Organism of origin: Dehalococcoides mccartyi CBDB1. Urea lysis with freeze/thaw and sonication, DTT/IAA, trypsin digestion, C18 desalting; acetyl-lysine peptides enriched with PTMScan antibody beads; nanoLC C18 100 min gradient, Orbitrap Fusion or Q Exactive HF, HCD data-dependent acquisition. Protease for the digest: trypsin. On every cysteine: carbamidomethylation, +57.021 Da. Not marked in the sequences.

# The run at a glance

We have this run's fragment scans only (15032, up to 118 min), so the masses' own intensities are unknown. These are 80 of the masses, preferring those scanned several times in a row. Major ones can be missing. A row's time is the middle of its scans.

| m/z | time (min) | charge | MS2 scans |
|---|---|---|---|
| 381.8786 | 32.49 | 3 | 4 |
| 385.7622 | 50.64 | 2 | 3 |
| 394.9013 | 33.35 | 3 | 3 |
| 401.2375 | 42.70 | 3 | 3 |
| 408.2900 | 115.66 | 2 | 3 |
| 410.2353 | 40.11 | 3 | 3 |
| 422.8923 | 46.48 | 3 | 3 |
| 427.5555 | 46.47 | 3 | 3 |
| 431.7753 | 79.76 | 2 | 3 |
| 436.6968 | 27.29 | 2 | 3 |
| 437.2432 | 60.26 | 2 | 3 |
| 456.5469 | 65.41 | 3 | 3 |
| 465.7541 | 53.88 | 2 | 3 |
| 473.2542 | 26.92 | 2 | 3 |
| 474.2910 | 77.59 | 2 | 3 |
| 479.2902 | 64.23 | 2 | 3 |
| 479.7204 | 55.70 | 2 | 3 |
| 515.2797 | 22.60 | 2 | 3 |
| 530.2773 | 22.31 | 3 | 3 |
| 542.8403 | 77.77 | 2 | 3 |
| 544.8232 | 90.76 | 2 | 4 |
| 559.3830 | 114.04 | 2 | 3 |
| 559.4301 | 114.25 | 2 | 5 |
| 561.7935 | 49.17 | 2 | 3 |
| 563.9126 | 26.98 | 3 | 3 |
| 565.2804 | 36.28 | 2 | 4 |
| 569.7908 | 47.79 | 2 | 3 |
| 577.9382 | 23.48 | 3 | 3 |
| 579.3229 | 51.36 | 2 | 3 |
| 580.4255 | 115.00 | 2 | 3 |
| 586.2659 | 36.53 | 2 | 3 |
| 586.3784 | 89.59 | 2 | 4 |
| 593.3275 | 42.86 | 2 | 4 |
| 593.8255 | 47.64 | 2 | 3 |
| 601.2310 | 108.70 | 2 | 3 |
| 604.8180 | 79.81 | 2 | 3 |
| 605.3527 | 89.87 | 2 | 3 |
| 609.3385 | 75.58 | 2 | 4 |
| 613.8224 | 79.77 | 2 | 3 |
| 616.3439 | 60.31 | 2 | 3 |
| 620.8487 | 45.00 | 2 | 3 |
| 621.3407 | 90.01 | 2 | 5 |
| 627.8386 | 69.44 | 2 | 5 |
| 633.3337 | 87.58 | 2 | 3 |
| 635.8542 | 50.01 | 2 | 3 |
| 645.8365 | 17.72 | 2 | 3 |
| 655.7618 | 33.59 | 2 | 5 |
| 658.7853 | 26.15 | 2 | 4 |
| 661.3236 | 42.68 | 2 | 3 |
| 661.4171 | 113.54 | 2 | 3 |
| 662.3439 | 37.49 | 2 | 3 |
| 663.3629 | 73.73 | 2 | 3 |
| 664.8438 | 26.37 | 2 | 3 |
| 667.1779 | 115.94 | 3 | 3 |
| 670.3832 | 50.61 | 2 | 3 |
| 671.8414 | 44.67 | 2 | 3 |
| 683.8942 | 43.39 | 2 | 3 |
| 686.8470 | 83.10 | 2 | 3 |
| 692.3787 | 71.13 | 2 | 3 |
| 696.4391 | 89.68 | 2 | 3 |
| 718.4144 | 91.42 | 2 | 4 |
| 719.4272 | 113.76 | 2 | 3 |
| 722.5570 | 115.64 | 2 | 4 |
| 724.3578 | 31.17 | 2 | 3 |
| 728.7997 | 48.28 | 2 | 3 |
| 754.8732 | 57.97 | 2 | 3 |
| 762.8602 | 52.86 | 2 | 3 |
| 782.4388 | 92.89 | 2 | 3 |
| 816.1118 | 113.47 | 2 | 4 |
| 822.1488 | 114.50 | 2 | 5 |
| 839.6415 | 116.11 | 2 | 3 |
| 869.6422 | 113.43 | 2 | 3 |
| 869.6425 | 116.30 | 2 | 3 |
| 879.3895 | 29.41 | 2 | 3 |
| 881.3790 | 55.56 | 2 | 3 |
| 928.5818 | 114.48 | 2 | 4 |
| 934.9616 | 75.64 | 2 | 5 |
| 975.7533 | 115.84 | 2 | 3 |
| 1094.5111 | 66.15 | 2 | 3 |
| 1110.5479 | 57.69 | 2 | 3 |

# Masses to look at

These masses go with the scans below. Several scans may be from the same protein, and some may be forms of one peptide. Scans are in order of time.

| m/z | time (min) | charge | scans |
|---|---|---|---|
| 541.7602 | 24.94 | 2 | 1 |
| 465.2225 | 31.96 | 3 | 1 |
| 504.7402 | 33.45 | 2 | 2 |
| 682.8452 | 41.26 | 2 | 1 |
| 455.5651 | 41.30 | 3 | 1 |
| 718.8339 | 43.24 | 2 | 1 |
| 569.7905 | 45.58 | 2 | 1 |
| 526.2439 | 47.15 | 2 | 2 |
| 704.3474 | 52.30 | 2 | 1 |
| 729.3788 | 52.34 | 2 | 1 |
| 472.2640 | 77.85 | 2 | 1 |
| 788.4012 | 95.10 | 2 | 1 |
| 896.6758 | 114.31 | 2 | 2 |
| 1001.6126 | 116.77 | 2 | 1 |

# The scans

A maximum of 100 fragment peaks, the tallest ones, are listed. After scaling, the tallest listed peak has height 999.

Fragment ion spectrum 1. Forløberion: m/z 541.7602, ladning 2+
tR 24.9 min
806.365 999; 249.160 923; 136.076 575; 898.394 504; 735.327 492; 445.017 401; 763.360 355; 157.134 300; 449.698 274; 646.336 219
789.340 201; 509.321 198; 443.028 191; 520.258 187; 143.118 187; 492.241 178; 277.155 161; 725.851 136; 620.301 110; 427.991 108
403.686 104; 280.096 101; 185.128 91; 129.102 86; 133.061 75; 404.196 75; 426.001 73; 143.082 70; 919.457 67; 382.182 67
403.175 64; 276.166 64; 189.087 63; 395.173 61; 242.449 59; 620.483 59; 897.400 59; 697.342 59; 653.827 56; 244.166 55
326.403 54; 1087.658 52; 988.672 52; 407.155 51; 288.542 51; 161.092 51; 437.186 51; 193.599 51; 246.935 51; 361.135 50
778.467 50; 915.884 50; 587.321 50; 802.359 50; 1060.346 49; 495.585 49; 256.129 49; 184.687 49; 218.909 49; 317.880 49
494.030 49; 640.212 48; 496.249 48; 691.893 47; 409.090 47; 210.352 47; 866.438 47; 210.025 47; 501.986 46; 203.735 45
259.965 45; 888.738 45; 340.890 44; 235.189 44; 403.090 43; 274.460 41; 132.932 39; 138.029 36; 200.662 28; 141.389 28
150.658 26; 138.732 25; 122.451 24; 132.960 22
Peak assignments: [(244.166, "y2+"), (404.196, "y3+"), (646.336, "y5+"), (806.365, "y6+"), (403.686, "y6++"), (919.457, "y7+"), (277.155, "b2+"), (437.186, "b3+"), (129.102, "y1-H2O+"), (789.340, "y6-NH3+"), (395.173, "y6-NH3++"), (249.160, "a2+"), (403.175, "int CAK[Carbamyl]"), (136.076, "Y immonium")]
Candidates, best first:
1. YICAK[Carbamyl]CPK 0.90
Source protein: Uncharacterized protein (cbdbA982, A0A916KML8)

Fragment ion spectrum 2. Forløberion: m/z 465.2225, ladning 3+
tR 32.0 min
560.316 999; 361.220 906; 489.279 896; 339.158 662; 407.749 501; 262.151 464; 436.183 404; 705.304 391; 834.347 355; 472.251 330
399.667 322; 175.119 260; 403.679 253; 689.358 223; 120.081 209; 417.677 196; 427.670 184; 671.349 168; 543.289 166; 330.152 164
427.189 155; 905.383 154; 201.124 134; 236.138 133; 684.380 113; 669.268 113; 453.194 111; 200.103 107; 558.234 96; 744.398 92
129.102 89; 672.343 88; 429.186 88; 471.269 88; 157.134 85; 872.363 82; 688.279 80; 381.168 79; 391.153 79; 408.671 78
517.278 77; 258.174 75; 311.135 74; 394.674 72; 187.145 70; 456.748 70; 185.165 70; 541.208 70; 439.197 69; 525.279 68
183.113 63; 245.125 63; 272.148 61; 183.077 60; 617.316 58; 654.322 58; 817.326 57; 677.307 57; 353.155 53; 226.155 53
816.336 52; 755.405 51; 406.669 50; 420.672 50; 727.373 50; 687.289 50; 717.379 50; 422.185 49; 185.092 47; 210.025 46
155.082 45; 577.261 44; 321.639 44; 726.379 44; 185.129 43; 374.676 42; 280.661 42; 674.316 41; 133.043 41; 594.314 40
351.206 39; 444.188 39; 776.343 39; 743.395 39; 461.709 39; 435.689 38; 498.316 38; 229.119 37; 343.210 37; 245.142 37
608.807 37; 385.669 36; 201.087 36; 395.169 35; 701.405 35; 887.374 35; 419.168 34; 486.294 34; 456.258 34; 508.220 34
Peak assignments: [(175.119, "y1+"), (262.151, "y2+"), (361.220, "y3+"), (489.279, "y4+"), (245.142, "y4++"), (560.316, "y5+"), (280.661, "y5++"), (689.358, "y6+"), (617.316, "y11++"), (558.234, "b5+"), (705.304, "b6+"), (353.155, "b6++"), (834.347, "b7+"), (417.677, "b7++"), (905.383, "b8+"), (453.194, "b8++"), (245.125, "y2-NH3+"), (343.210, "y3-H2O+"), (471.269, "y4-H2O+"), (472.251, "y4-NH3+"), (236.138, "y4-H2O++"), (543.289, "y5-NH3+"), (272.148, "y5-NH3++"), (671.349, "y6-H2O+"), (608.807, "y11-NH3++"), (541.208, "b5-NH3+"), (687.289, "b6-H2O+"), (688.279, "b6-NH3+"), (816.336, "b7-H2O+"), (817.326, "b7-NH3+"), (408.671, "b7-H2O++"), (887.374, "b8-H2O+"), (444.188, "b8-H2O++"), (508.220, "b9-H2O++"), (133.043, "a1+"), (677.307, "a6+"), (183.077, "int EA-H2O"), (200.103, "int AQ"), (201.087, "int EA"), (226.155, "int PK"), (674.316, "int PKDGFE"), (120.081, "F immonium")]
Candidates, best first:
1. CPKDGFEAQVSR 0.99
Source protein: Uncharacterized protein (cbdbA982, A0A916KML8)

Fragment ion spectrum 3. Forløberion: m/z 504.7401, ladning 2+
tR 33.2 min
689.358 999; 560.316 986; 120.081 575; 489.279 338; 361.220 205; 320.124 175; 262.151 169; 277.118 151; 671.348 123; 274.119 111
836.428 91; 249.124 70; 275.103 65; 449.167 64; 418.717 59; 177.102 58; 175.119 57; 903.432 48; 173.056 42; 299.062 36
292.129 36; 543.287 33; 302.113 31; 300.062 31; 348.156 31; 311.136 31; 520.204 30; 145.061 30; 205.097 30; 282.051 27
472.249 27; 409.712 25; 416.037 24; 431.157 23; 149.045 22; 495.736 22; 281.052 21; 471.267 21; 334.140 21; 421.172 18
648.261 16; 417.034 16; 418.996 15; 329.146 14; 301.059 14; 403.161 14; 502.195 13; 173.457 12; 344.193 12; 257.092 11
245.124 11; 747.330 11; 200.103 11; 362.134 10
Compared with scan 2, the neutral mass is about 385.18 Da lighter. Recurring here: that scan's y1+, y2+, y3+, y4+, y5+ and y6+. Moved by the same mass: that scan's b5+ to 173.056 (b2+ here), b6+ to 320.124 (b3+ here), b7+ to 449.167 (b4+ here), b8+ to 520.204 (b5+ here).
Peak assignments: [(175.119, "y1+"), (262.151, "y2+"), (361.220, "y3+"), (489.279, "y4+"), (560.316, "y5+"), (689.358, "y6+"), (836.428, "y7+"), (418.717, "y7++"), (173.056, "b2+"), (320.124, "b3+"), (449.167, "b4+"), (520.204, "b5+"), (648.261, "b6+"), (747.330, "b7+"), (245.124, "y2-NH3+"), (344.193, "y3-NH3+"), (471.267, "y4-H2O+"), (472.249, "y4-NH3+"), (543.287, "y5-NH3+"), (671.348, "y6-H2O+"), (409.712, "y7-H2O++"), (302.113, "b3-H2O+"), (431.157, "b4-H2O+"), (502.195, "b5-H2O+"), (145.061, "a2+"), (292.129, "a3+"), (421.172, "a4+"), (495.736, "precursor-H2O++"), (177.102, "int GF-CO"), (200.103, "int AQ"), (205.097, "int GF"), (249.124, "int FE-CO"), (277.118, "int FE"), (311.136, "int EAQ-H2O"), (329.146, "int EAQ"), (334.140, "int GFE"), (348.156, "int FEA"), (120.081, "F immonium")]
Candidates, best first:
1. DGFEAQVSR 0.99
Source protein: Uncharacterized protein (cbdbA982, A0A916KML8)

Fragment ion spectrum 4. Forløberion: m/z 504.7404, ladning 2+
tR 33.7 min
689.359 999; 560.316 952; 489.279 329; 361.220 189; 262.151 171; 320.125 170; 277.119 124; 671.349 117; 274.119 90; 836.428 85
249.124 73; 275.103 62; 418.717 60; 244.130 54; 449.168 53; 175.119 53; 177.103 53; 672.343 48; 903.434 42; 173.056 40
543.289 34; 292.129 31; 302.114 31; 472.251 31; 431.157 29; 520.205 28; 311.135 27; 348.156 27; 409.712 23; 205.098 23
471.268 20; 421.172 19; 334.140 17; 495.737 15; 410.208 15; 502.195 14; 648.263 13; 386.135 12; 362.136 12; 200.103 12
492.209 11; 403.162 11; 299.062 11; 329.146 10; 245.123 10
Same precursor as scan 3. The peaks in common include that scan's y1+, y2+, y3+, y4+, y5+, y6+, y7+ and y7++.
Peak assignments: [(175.119, "y1+"), (262.151, "y2+"), (361.220, "y3+"), (489.279, "y4+"), (560.316, "y5+"), (689.359, "y6+"), (836.428, "y7+"), (418.717, "y7++"), (173.056, "b2+"), (320.125, "b3+"), (449.168, "b4+"), (520.205, "b5+"), (648.263, "b6+"), (245.123, "y2-NH3+"), (471.268, "y4-H2O+"), (472.251, "y4-NH3+"), (543.289, "y5-NH3+"), (671.349, "y6-H2O+"), (409.712, "y7-H2O++"), (410.208, "y7-NH3++"), (302.114, "b3-H2O+"), (431.157, "b4-H2O+"), (502.195, "b5-H2O+"), (292.129, "a3+"), (421.172, "a4+"), (492.209, "a5+"), (495.737, "precursor-H2O++"), (177.103, "int GF-CO"), (200.103, "int AQ"), (205.098, "int GF"), (249.124, "int FE-CO"), (277.119, "int FE"), (311.135, "int EAQ-H2O"), (329.146, "int EAQ"), (334.140, "int GFE"), (348.156, "int FEA")]
Candidates, best first:
1. DGFEAQVSR 0.99
Source protein: Uncharacterized protein (cbdbA982, A0A916KML8)

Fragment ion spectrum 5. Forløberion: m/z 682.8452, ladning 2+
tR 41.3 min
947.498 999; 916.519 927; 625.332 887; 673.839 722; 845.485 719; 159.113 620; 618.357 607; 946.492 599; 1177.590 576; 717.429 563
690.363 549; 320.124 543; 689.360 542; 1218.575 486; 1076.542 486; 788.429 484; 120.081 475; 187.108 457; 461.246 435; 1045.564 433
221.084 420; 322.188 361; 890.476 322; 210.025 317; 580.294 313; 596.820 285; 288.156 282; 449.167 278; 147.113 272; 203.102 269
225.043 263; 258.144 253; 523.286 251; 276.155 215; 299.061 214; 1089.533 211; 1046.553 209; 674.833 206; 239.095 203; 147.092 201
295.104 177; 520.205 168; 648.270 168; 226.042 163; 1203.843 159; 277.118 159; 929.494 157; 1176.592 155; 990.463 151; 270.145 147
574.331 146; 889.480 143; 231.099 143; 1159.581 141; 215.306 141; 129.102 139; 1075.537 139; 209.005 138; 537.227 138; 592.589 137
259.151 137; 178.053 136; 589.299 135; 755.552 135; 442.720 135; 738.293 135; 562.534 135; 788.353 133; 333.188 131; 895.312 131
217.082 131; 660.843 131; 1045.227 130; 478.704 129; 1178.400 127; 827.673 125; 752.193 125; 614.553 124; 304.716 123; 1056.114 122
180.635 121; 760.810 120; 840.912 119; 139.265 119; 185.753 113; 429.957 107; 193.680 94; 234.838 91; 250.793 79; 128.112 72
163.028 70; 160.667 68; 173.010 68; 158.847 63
Against scan 4, this peptide measures about 356.21 Da heavier. The peaks in common include that scan's b3+, b4+ and b5+. Shifted by that mass: scan 4's y2+ to 618.357 (y5+ here), y3+ to 717.429 (y6+ here), y4+ to 845.485 (y7+ here), y5+ to 916.519 (y8+ here), y6+ to 1045.564 (y9+ here).
Peak assignments: [(147.113, "y1+"), (276.155, "y2+"), (618.357, "y5+"), (717.429, "y6+"), (845.485, "y7+"), (916.519, "y8+"), (1045.564, "y9+"), (523.286, "y9++"), (596.820, "y10++"), (625.332, "y11++"), (320.124, "b3+"), (449.167, "b4+"), (520.205, "b5+"), (990.463, "b9+"), (1089.533, "b10+"), (1218.575, "b11+"), (129.102, "y1-H2O+"), (258.144, "y2-H2O+"), (673.839, "precursor-H2O++"), (120.081, "F immonium")]
Candidates, best first:
1. DGFEAQVSRVEK 0.99
Source protein: Uncharacterized protein (cbdbA982, A0A916KML8)

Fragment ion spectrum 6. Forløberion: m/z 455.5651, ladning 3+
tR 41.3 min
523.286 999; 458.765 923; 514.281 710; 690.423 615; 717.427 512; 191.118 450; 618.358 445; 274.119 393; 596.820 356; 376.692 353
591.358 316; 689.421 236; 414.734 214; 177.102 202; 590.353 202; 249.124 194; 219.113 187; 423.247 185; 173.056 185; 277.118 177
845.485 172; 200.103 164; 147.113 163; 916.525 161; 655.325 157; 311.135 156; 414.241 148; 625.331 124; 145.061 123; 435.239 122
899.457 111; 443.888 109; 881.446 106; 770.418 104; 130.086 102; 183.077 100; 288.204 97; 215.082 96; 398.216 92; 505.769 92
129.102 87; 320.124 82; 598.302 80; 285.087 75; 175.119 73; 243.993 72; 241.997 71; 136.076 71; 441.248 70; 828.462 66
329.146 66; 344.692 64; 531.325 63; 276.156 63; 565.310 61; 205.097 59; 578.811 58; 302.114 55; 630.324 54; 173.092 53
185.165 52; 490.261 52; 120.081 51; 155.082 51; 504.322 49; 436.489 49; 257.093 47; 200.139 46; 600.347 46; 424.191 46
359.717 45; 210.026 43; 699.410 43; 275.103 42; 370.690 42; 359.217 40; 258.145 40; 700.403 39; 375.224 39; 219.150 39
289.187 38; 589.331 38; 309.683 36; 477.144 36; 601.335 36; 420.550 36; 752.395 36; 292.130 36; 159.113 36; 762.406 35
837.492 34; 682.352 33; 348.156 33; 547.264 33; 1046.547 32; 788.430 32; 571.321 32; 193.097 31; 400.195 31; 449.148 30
Same neutral mass as scan 5, at another charge and at about the same time. The peaks in common include scan 5's y2+, y5+, y6+, y7+, y8+, y9++, y10++ and y11++.
Peak assignments: [(147.113, "y1+"), (276.156, "y2+"), (375.224, "y3+"), (531.325, "y4+"), (618.358, "y5+"), (309.683, "y5++"), (717.427, "y6+"), (359.217, "y6++"), (845.485, "y7+"), (423.247, "y7++"), (916.525, "y8+"), (458.765, "y8++"), (523.286, "y9++"), (596.820, "y10++"), (398.216, "y10+++"), (625.331, "y11++"), (173.056, "b2+"), (320.124, "b3+"), (129.102, "y1-H2O+"), (130.086, "y1-NH3+"), (258.145, "y2-H2O+"), (600.347, "y5-H2O+"), (601.335, "y5-NH3+"), (699.410, "y6-H2O+"), (700.403, "y6-NH3+"), (828.462, "y7-NH3+"), (414.241, "y7-H2O++"), (414.734, "y7-NH3++"), (514.281, "y9-H2O++"), (302.114, "b3-H2O+"), (145.061, "a2+"), (292.130, "a3+"), (177.102, "int GF-CO"), (200.103, "int AQ"), (205.097, "int GF"), (249.124, "int FE-CO"), (277.118, "int FE"), (311.135, "int EAQ-H2O"), (329.146, "int EAQ"), (348.156, "int FEA"), (120.081, "F immonium")]
Candidates, best first:
1. DGFEAQVSRVEK 0.99
Source protein: Uncharacterized protein (cbdbA982, A0A916KML8)

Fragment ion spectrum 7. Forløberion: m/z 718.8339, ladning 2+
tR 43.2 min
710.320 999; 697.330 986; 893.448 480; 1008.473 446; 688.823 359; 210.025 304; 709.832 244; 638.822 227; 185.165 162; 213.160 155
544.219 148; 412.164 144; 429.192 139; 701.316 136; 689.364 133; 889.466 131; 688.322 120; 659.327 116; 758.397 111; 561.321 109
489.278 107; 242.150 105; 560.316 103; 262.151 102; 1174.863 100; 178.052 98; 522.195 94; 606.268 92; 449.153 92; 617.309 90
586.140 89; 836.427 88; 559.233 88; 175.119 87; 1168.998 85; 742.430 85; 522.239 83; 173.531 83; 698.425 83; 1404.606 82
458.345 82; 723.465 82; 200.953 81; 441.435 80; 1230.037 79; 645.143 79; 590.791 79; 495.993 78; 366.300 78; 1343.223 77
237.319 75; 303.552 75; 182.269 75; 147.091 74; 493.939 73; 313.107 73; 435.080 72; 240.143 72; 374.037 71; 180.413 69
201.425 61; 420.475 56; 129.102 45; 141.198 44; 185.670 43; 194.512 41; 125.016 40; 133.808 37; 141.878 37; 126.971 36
Against scan 2, the neutral mass is about 43.01 Da heavier. Recurring here: scan 2's y1+, y2+, y4+, y5+, y6+ and y11++.
Peak assignments: [(175.119, "y1+"), (262.151, "y2+"), (489.278, "y4+"), (560.316, "y5+"), (689.364, "y6+"), (836.427, "y7+"), (893.448, "y8+"), (1008.473, "y9+"), (617.309, "y11++"), (429.192, "b3+"), (544.219, "b4+"), (412.164, "b3-NH3+"), (709.832, "precursor-H2O++"), (710.320, "precursor-NH3++")]
Candidates, best first:
1. [Carbamyl]-CPKDGFEAQVSR 0.65
2. CPK[Carbamyl]DGFEAQVSR 0.25
Too few site-determining ions to place the modification firmly.
Source protein: Uncharacterized protein (cbdbA982, A0A916KML8)

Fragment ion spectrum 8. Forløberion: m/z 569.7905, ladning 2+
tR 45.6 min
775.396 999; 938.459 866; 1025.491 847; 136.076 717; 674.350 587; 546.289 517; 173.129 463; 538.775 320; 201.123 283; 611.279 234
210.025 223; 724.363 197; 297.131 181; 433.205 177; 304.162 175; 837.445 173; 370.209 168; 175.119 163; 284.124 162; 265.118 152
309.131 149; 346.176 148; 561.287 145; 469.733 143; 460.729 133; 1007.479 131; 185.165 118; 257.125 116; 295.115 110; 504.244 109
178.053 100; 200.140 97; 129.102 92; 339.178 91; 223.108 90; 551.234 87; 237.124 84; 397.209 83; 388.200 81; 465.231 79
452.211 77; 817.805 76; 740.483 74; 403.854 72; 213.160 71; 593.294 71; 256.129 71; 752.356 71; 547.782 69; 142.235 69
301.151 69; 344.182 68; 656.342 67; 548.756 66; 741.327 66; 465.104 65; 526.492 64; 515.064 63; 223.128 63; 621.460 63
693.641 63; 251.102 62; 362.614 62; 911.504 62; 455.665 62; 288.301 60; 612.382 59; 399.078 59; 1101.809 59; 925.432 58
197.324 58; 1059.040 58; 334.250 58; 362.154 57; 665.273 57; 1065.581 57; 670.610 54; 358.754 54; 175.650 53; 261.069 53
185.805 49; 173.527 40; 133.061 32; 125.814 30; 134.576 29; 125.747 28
Peak assignments: [(175.119, "y1+"), (304.162, "y2+"), (433.205, "y3+"), (546.289, "y4+"), (674.350, "y5+"), (775.396, "y6+"), (388.200, "y6++"), (938.459, "y7+"), (469.733, "y7++"), (1025.491, "y8+"), (201.123, "b2+"), (465.231, "b4+"), (593.294, "b5+"), (656.342, "y5-H2O+"), (460.729, "y7-H2O++"), (1007.479, "y8-H2O+"), (504.244, "y8-H2O++"), (346.176, "b3-H2O+"), (173.129, "a2+"), (223.108, "int SY-CO"), (237.124, "int YT-CO"), (251.102, "int SY"), (265.118, "int YT"), (136.076, "Y immonium")]
Candidates, best first:
1. LSYTQLEER 0.99
Source protein: histidine kinase (CVH13_00142, A0A2J1E0D7)

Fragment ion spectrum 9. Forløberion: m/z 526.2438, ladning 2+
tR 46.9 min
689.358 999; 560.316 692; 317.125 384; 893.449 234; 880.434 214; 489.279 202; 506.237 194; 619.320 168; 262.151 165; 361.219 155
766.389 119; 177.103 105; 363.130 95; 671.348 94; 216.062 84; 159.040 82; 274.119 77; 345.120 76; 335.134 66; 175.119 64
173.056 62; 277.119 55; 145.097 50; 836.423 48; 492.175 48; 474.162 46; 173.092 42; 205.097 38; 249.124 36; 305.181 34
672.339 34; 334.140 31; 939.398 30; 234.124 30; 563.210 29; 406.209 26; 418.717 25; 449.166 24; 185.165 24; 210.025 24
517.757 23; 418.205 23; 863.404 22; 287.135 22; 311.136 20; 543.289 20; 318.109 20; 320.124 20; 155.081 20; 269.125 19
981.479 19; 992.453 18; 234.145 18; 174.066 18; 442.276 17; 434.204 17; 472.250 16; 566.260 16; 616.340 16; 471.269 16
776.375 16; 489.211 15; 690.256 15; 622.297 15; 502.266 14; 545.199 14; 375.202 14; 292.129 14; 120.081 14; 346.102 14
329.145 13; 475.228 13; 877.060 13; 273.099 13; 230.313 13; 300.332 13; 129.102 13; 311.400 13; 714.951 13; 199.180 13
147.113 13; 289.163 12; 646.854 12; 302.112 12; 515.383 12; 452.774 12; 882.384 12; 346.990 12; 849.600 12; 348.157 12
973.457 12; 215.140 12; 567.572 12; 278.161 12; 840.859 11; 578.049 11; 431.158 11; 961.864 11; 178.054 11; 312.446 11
Relative to scan 4, the neutral mass is about 43.01 Da heavier. The peaks in common include scan 4's y1+, y2+, y3+, y4+, y5+, y6+, y7+ and y7++. Shifted by that mass: scan 4's b2+ to 216.062, b3+ to 363.130, b4+ to 492.175, b5+ to 563.210.
Peak assignments: [(175.119, "y1+"), (262.151, "y2+"), (361.219, "y3+"), (489.279, "y4+"), (560.316, "y5+"), (689.358, "y6+"), (836.423, "y7+"), (418.717, "y7++"), (893.449, "y8+"), (159.040, "b1+"), (216.062, "b2+"), (363.130, "b3+"), (492.175, "b4+"), (563.210, "b5+"), (471.269, "y4-H2O+"), (472.250, "y4-NH3+"), (543.289, "y5-NH3+"), (671.348, "y6-H2O+"), (345.120, "b3-H2O+"), (474.162, "b4-H2O+"), (545.199, "b5-H2O+"), (335.134, "a3+"), (177.103, "int GF-CO"), (205.097, "int GF"), (249.124, "int FE-CO"), (277.119, "int FE"), (311.136, "int EAQ-H2O"), (329.145, "int EAQ"), (334.140, "int GFE"), (348.157, "int FEA"), (120.081, "F immonium")]
Candidates, best first:
1. [Carbamyl]-DGFEAQVSR 0.90
Source protein: Uncharacterized protein (cbdbA982, A0A916KML8)

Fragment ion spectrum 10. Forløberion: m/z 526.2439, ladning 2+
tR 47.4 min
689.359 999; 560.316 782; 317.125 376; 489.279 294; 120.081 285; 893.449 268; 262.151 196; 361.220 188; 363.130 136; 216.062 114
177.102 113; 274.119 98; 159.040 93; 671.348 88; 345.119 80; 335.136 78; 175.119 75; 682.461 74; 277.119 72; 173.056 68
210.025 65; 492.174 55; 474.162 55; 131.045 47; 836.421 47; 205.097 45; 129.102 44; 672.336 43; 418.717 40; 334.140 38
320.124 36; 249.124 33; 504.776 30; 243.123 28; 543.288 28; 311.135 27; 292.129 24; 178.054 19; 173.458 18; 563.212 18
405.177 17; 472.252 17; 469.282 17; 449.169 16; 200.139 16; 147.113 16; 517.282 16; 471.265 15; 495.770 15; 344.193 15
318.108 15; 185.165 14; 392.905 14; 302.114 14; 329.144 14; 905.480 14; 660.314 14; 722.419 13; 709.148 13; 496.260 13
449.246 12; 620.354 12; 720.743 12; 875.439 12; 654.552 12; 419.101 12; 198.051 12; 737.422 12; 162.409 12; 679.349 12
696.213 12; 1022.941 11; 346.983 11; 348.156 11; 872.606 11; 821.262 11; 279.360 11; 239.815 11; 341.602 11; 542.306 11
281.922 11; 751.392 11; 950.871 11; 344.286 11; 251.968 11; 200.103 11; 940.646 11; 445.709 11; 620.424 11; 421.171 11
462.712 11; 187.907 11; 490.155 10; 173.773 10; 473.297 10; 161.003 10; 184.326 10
The same precursor as scan 9. Recurring here: scan 9's y2+, y3+, y4+, y5+, y6+, y7+, y7++ and y8+.
Peak assignments: [(175.119, "y1+"), (262.151, "y2+"), (361.220, "y3+"), (489.279, "y4+"), (560.316, "y5+"), (689.359, "y6+"), (836.421, "y7+"), (418.717, "y7++"), (893.449, "y8+"), (159.040, "b1+"), (216.062, "b2+"), (363.130, "b3+"), (492.174, "b4+"), (563.212, "b5+"), (344.193, "y3-NH3+"), (471.265, "y4-H2O+"), (472.252, "y4-NH3+"), (542.306, "y5-H2O+"), (543.288, "y5-NH3+"), (671.348, "y6-H2O+"), (672.336, "y6-NH3+"), (875.439, "y8-H2O+"), (198.051, "b2-H2O+"), (345.119, "b3-H2O+"), (474.162, "b4-H2O+"), (131.045, "a1+"), (335.136, "a3+"), (177.102, "int GF-CO"), (200.103, "int AQ"), (205.097, "int GF"), (249.124, "int FE-CO"), (277.119, "int FE"), (311.135, "int EAQ-H2O"), (329.144, "int EAQ"), (334.140, "int GFE"), (348.156, "int FEA"), (405.177, "int GFEA"), (120.081, "F immonium")]
Candidates, best first:
1. [Carbamyl]-DGFEAQVSR 0.90
Source protein: Uncharacterized protein (cbdbA982, A0A916KML8)

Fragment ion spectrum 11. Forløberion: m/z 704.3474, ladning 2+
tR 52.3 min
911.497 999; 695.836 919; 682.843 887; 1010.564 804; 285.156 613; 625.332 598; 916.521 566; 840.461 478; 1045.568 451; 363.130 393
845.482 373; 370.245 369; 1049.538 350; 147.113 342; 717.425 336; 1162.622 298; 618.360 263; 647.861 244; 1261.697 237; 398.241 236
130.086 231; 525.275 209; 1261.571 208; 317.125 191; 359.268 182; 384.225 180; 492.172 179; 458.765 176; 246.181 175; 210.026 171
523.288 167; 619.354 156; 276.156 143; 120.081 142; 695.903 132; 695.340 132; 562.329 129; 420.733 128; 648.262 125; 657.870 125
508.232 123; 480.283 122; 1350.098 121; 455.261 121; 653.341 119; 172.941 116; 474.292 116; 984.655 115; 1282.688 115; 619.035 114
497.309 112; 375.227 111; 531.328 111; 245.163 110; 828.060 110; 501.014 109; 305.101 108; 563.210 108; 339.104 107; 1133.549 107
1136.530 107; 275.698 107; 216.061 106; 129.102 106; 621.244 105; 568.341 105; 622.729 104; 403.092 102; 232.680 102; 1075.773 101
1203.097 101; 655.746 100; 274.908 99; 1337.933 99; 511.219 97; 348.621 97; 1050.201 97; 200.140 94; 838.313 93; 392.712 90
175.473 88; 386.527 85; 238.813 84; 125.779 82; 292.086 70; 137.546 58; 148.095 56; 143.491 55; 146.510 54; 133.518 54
Relative to scan 5, this peptide measures about 43.00 Da heavier. Recurring here: scan 5's y2+, y5+, y6+, y7+, y8+, y9+, y9++ and y11++. Shifted by that mass: scan 5's b3+ to 363.130, b4+ to 492.172, b5+ to 563.210, b11+ to 1261.571.
Peak assignments: [(147.113, "y1+"), (276.156, "y2+"), (375.227, "y3+"), (531.328, "y4+"), (618.360, "y5+"), (717.425, "y6+"), (845.482, "y7+"), (916.521, "y8+"), (458.765, "y8++"), (1045.568, "y9+"), (523.288, "y9++"), (625.332, "y11++"), (216.061, "b2+"), (363.130, "b3+"), (492.172, "b4+"), (563.210, "b5+"), (1261.571, "b11+"), (129.102, "y1-H2O+"), (130.086, "y1-NH3+"), (508.232, "b9-H2O++"), (695.340, "precursor-H2O++"), (695.836, "precursor-NH3++"), (120.081, "F immonium")]
Candidates, best first:
1. [Carbamyl]-DGFEAQVSRVEK 0.85
Source protein: Uncharacterized protein (cbdbA982, A0A916KML8)

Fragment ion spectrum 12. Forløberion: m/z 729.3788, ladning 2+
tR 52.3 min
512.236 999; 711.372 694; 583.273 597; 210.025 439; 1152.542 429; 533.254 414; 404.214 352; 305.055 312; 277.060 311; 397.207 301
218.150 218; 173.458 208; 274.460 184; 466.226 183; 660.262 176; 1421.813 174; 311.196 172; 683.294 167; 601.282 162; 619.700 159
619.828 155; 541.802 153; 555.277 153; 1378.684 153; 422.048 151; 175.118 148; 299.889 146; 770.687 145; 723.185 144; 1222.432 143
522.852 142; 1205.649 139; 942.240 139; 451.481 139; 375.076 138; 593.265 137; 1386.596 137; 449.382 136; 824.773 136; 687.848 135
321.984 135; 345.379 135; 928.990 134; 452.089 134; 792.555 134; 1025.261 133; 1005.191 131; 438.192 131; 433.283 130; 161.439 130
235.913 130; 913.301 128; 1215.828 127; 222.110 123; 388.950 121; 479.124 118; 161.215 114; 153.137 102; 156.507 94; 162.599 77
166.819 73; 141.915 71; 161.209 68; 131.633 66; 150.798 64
Peak assignments: no assignments
Candidates, best first: not identified

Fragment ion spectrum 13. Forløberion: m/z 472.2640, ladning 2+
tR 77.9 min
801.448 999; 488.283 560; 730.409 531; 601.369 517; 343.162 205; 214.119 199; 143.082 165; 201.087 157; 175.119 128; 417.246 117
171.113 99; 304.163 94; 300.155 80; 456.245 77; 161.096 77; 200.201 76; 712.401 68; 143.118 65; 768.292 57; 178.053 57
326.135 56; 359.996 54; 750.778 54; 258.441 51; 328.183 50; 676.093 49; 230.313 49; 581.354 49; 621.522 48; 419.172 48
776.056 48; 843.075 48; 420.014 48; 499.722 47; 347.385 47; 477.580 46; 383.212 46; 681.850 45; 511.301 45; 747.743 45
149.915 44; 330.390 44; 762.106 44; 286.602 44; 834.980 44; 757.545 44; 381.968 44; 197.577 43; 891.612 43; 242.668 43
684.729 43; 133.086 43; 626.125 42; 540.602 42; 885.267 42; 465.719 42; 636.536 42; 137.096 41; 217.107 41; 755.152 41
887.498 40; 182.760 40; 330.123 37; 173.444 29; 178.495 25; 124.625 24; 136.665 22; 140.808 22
Peak assignments: [(175.119, "y1+"), (304.163, "y2+"), (417.246, "y3+"), (488.283, "y4+"), (456.245, "b5+")]
Candidates, best first:
1. ITSGPAIER 0.25
Source protein: Holliday junction branch migration complex subunit RuvB (ruvB, Q3ZWZ9), if the peptide is right

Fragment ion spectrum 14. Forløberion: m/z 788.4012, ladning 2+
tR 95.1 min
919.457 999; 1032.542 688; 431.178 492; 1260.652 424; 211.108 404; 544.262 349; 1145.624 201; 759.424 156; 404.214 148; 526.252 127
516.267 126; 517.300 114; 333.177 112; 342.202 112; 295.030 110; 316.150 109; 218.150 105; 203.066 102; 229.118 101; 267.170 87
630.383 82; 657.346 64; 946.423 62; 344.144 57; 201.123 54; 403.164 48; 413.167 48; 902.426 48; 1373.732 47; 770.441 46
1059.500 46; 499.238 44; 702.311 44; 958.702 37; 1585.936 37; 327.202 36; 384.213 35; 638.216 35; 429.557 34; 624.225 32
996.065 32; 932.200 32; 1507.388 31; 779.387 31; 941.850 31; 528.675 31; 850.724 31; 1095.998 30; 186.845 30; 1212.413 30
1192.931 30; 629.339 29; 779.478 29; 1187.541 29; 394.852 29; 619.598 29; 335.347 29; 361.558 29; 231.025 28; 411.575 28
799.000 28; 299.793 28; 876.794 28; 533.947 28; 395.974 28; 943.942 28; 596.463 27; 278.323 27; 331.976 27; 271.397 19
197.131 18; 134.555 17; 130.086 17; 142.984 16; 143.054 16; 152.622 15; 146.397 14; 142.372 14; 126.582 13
Peak assignments: [(218.150, "y2+"), (333.177, "y3+"), (404.214, "y4+"), (517.300, "y5+"), (630.383, "y6+"), (759.424, "y7+"), (919.457, "y8+"), (1032.542, "y9+"), (1145.624, "y10+"), (1260.652, "y11+"), (1373.732, "y12+"), (203.066, "b2+"), (316.150, "b3+"), (431.178, "b4+"), (544.262, "b5+"), (657.346, "b6+"), (946.423, "b8+"), (1059.500, "b9+"), (130.086, "y1-NH3+"), (201.123, "y2-NH3+"), (902.426, "y8-NH3+"), (413.167, "b4-H2O+"), (526.252, "b5-H2O+"), (516.267, "a5+"), (229.118, "int DI"), (342.202, "int IDL"), (344.144, "int DID"), (403.164, "int ICE")]
Candidates, best first:
1. SDIDLICELLADAK 0.99
Source protein: Uncharacterized protein (cbdbA982, A0A916KML8)

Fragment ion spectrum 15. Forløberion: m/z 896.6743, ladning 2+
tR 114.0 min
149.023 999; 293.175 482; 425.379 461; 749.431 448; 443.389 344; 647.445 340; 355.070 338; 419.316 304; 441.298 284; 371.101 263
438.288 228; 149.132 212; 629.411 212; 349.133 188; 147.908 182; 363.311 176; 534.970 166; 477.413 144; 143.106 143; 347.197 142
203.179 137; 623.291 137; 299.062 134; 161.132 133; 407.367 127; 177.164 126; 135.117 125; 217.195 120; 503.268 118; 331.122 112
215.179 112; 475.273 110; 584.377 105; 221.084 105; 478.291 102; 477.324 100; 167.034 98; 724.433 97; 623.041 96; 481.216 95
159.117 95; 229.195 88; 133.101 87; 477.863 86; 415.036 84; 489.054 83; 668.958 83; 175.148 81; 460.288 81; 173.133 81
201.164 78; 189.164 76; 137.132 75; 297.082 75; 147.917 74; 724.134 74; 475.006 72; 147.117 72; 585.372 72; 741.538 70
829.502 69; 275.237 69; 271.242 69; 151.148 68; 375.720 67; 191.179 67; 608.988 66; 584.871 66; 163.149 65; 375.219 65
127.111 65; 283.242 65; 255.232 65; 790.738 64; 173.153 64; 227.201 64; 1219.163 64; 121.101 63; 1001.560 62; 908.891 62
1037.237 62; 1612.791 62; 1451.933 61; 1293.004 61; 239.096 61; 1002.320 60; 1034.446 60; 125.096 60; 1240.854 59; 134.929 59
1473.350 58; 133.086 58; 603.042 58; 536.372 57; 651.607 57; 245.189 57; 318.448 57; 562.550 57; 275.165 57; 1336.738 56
Peak assignments: no assignments
Candidates, best first: unassigned

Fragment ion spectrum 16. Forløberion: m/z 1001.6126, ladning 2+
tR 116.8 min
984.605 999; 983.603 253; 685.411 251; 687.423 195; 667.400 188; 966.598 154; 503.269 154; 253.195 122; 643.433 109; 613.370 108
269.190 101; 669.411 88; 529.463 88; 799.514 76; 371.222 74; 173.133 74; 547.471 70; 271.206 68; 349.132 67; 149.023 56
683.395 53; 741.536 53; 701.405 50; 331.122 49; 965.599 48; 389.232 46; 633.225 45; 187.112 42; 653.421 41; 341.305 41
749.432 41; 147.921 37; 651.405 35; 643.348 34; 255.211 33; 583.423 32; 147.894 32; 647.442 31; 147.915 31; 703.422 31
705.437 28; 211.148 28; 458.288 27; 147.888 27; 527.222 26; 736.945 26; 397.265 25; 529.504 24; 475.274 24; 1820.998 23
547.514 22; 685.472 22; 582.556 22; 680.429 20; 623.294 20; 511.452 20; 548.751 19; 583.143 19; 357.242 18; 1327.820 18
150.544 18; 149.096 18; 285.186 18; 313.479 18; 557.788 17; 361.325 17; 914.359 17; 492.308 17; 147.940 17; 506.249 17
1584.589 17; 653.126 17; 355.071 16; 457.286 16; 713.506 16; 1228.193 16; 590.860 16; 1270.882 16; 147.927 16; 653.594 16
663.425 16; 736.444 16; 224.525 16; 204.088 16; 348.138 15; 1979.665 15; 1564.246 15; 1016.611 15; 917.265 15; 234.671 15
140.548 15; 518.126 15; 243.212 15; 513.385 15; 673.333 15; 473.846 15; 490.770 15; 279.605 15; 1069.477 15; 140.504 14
Peak assignments: no assignments
Candidates, best first: no confident match

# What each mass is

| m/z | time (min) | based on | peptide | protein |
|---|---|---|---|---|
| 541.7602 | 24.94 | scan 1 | YICAK[Carbamyl]CPK | cbdbA982 |
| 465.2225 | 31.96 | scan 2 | CPKDGFEAQVSR | cbdbA982 |
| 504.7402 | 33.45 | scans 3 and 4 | DGFEAQVSR | cbdbA982 |
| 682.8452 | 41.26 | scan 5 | DGFEAQVSRVEK | cbdbA982 |
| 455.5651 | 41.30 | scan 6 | DGFEAQVSRVEK | cbdbA982 |
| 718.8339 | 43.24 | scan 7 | [Carbamyl]-CPKDGFEAQVSR (site uncertain) | cbdbA982 |
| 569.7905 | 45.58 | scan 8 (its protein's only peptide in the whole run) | LSYTQLEER | histidine kinase (A0A2J1E0D7) (rests on one peptide) |
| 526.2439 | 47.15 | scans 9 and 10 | [Carbamyl]-DGFEAQVSR | cbdbA982 |
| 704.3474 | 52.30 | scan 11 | [Carbamyl]-DGFEAQVSRVEK | cbdbA982 |
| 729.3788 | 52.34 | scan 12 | unassigned | - |
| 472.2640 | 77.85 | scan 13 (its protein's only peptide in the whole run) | ITSGPAIER (only a guess) | ruvB, if the peptide is right (rests on one peptide) |
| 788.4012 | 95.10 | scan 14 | SDIDLICELLADAK | cbdbA982 |
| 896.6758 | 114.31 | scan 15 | unassigned | - |
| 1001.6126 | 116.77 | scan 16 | unassigned | - |

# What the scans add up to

- Scans 1, 2, 3, 4, 5, 6, 7, 9, 10, 11 and 14: 5 peptides of Uncharacterized protein (cbdbA982, A0A916KML8). These scans cover residues 2-15 and 27-46 of its 78 residues.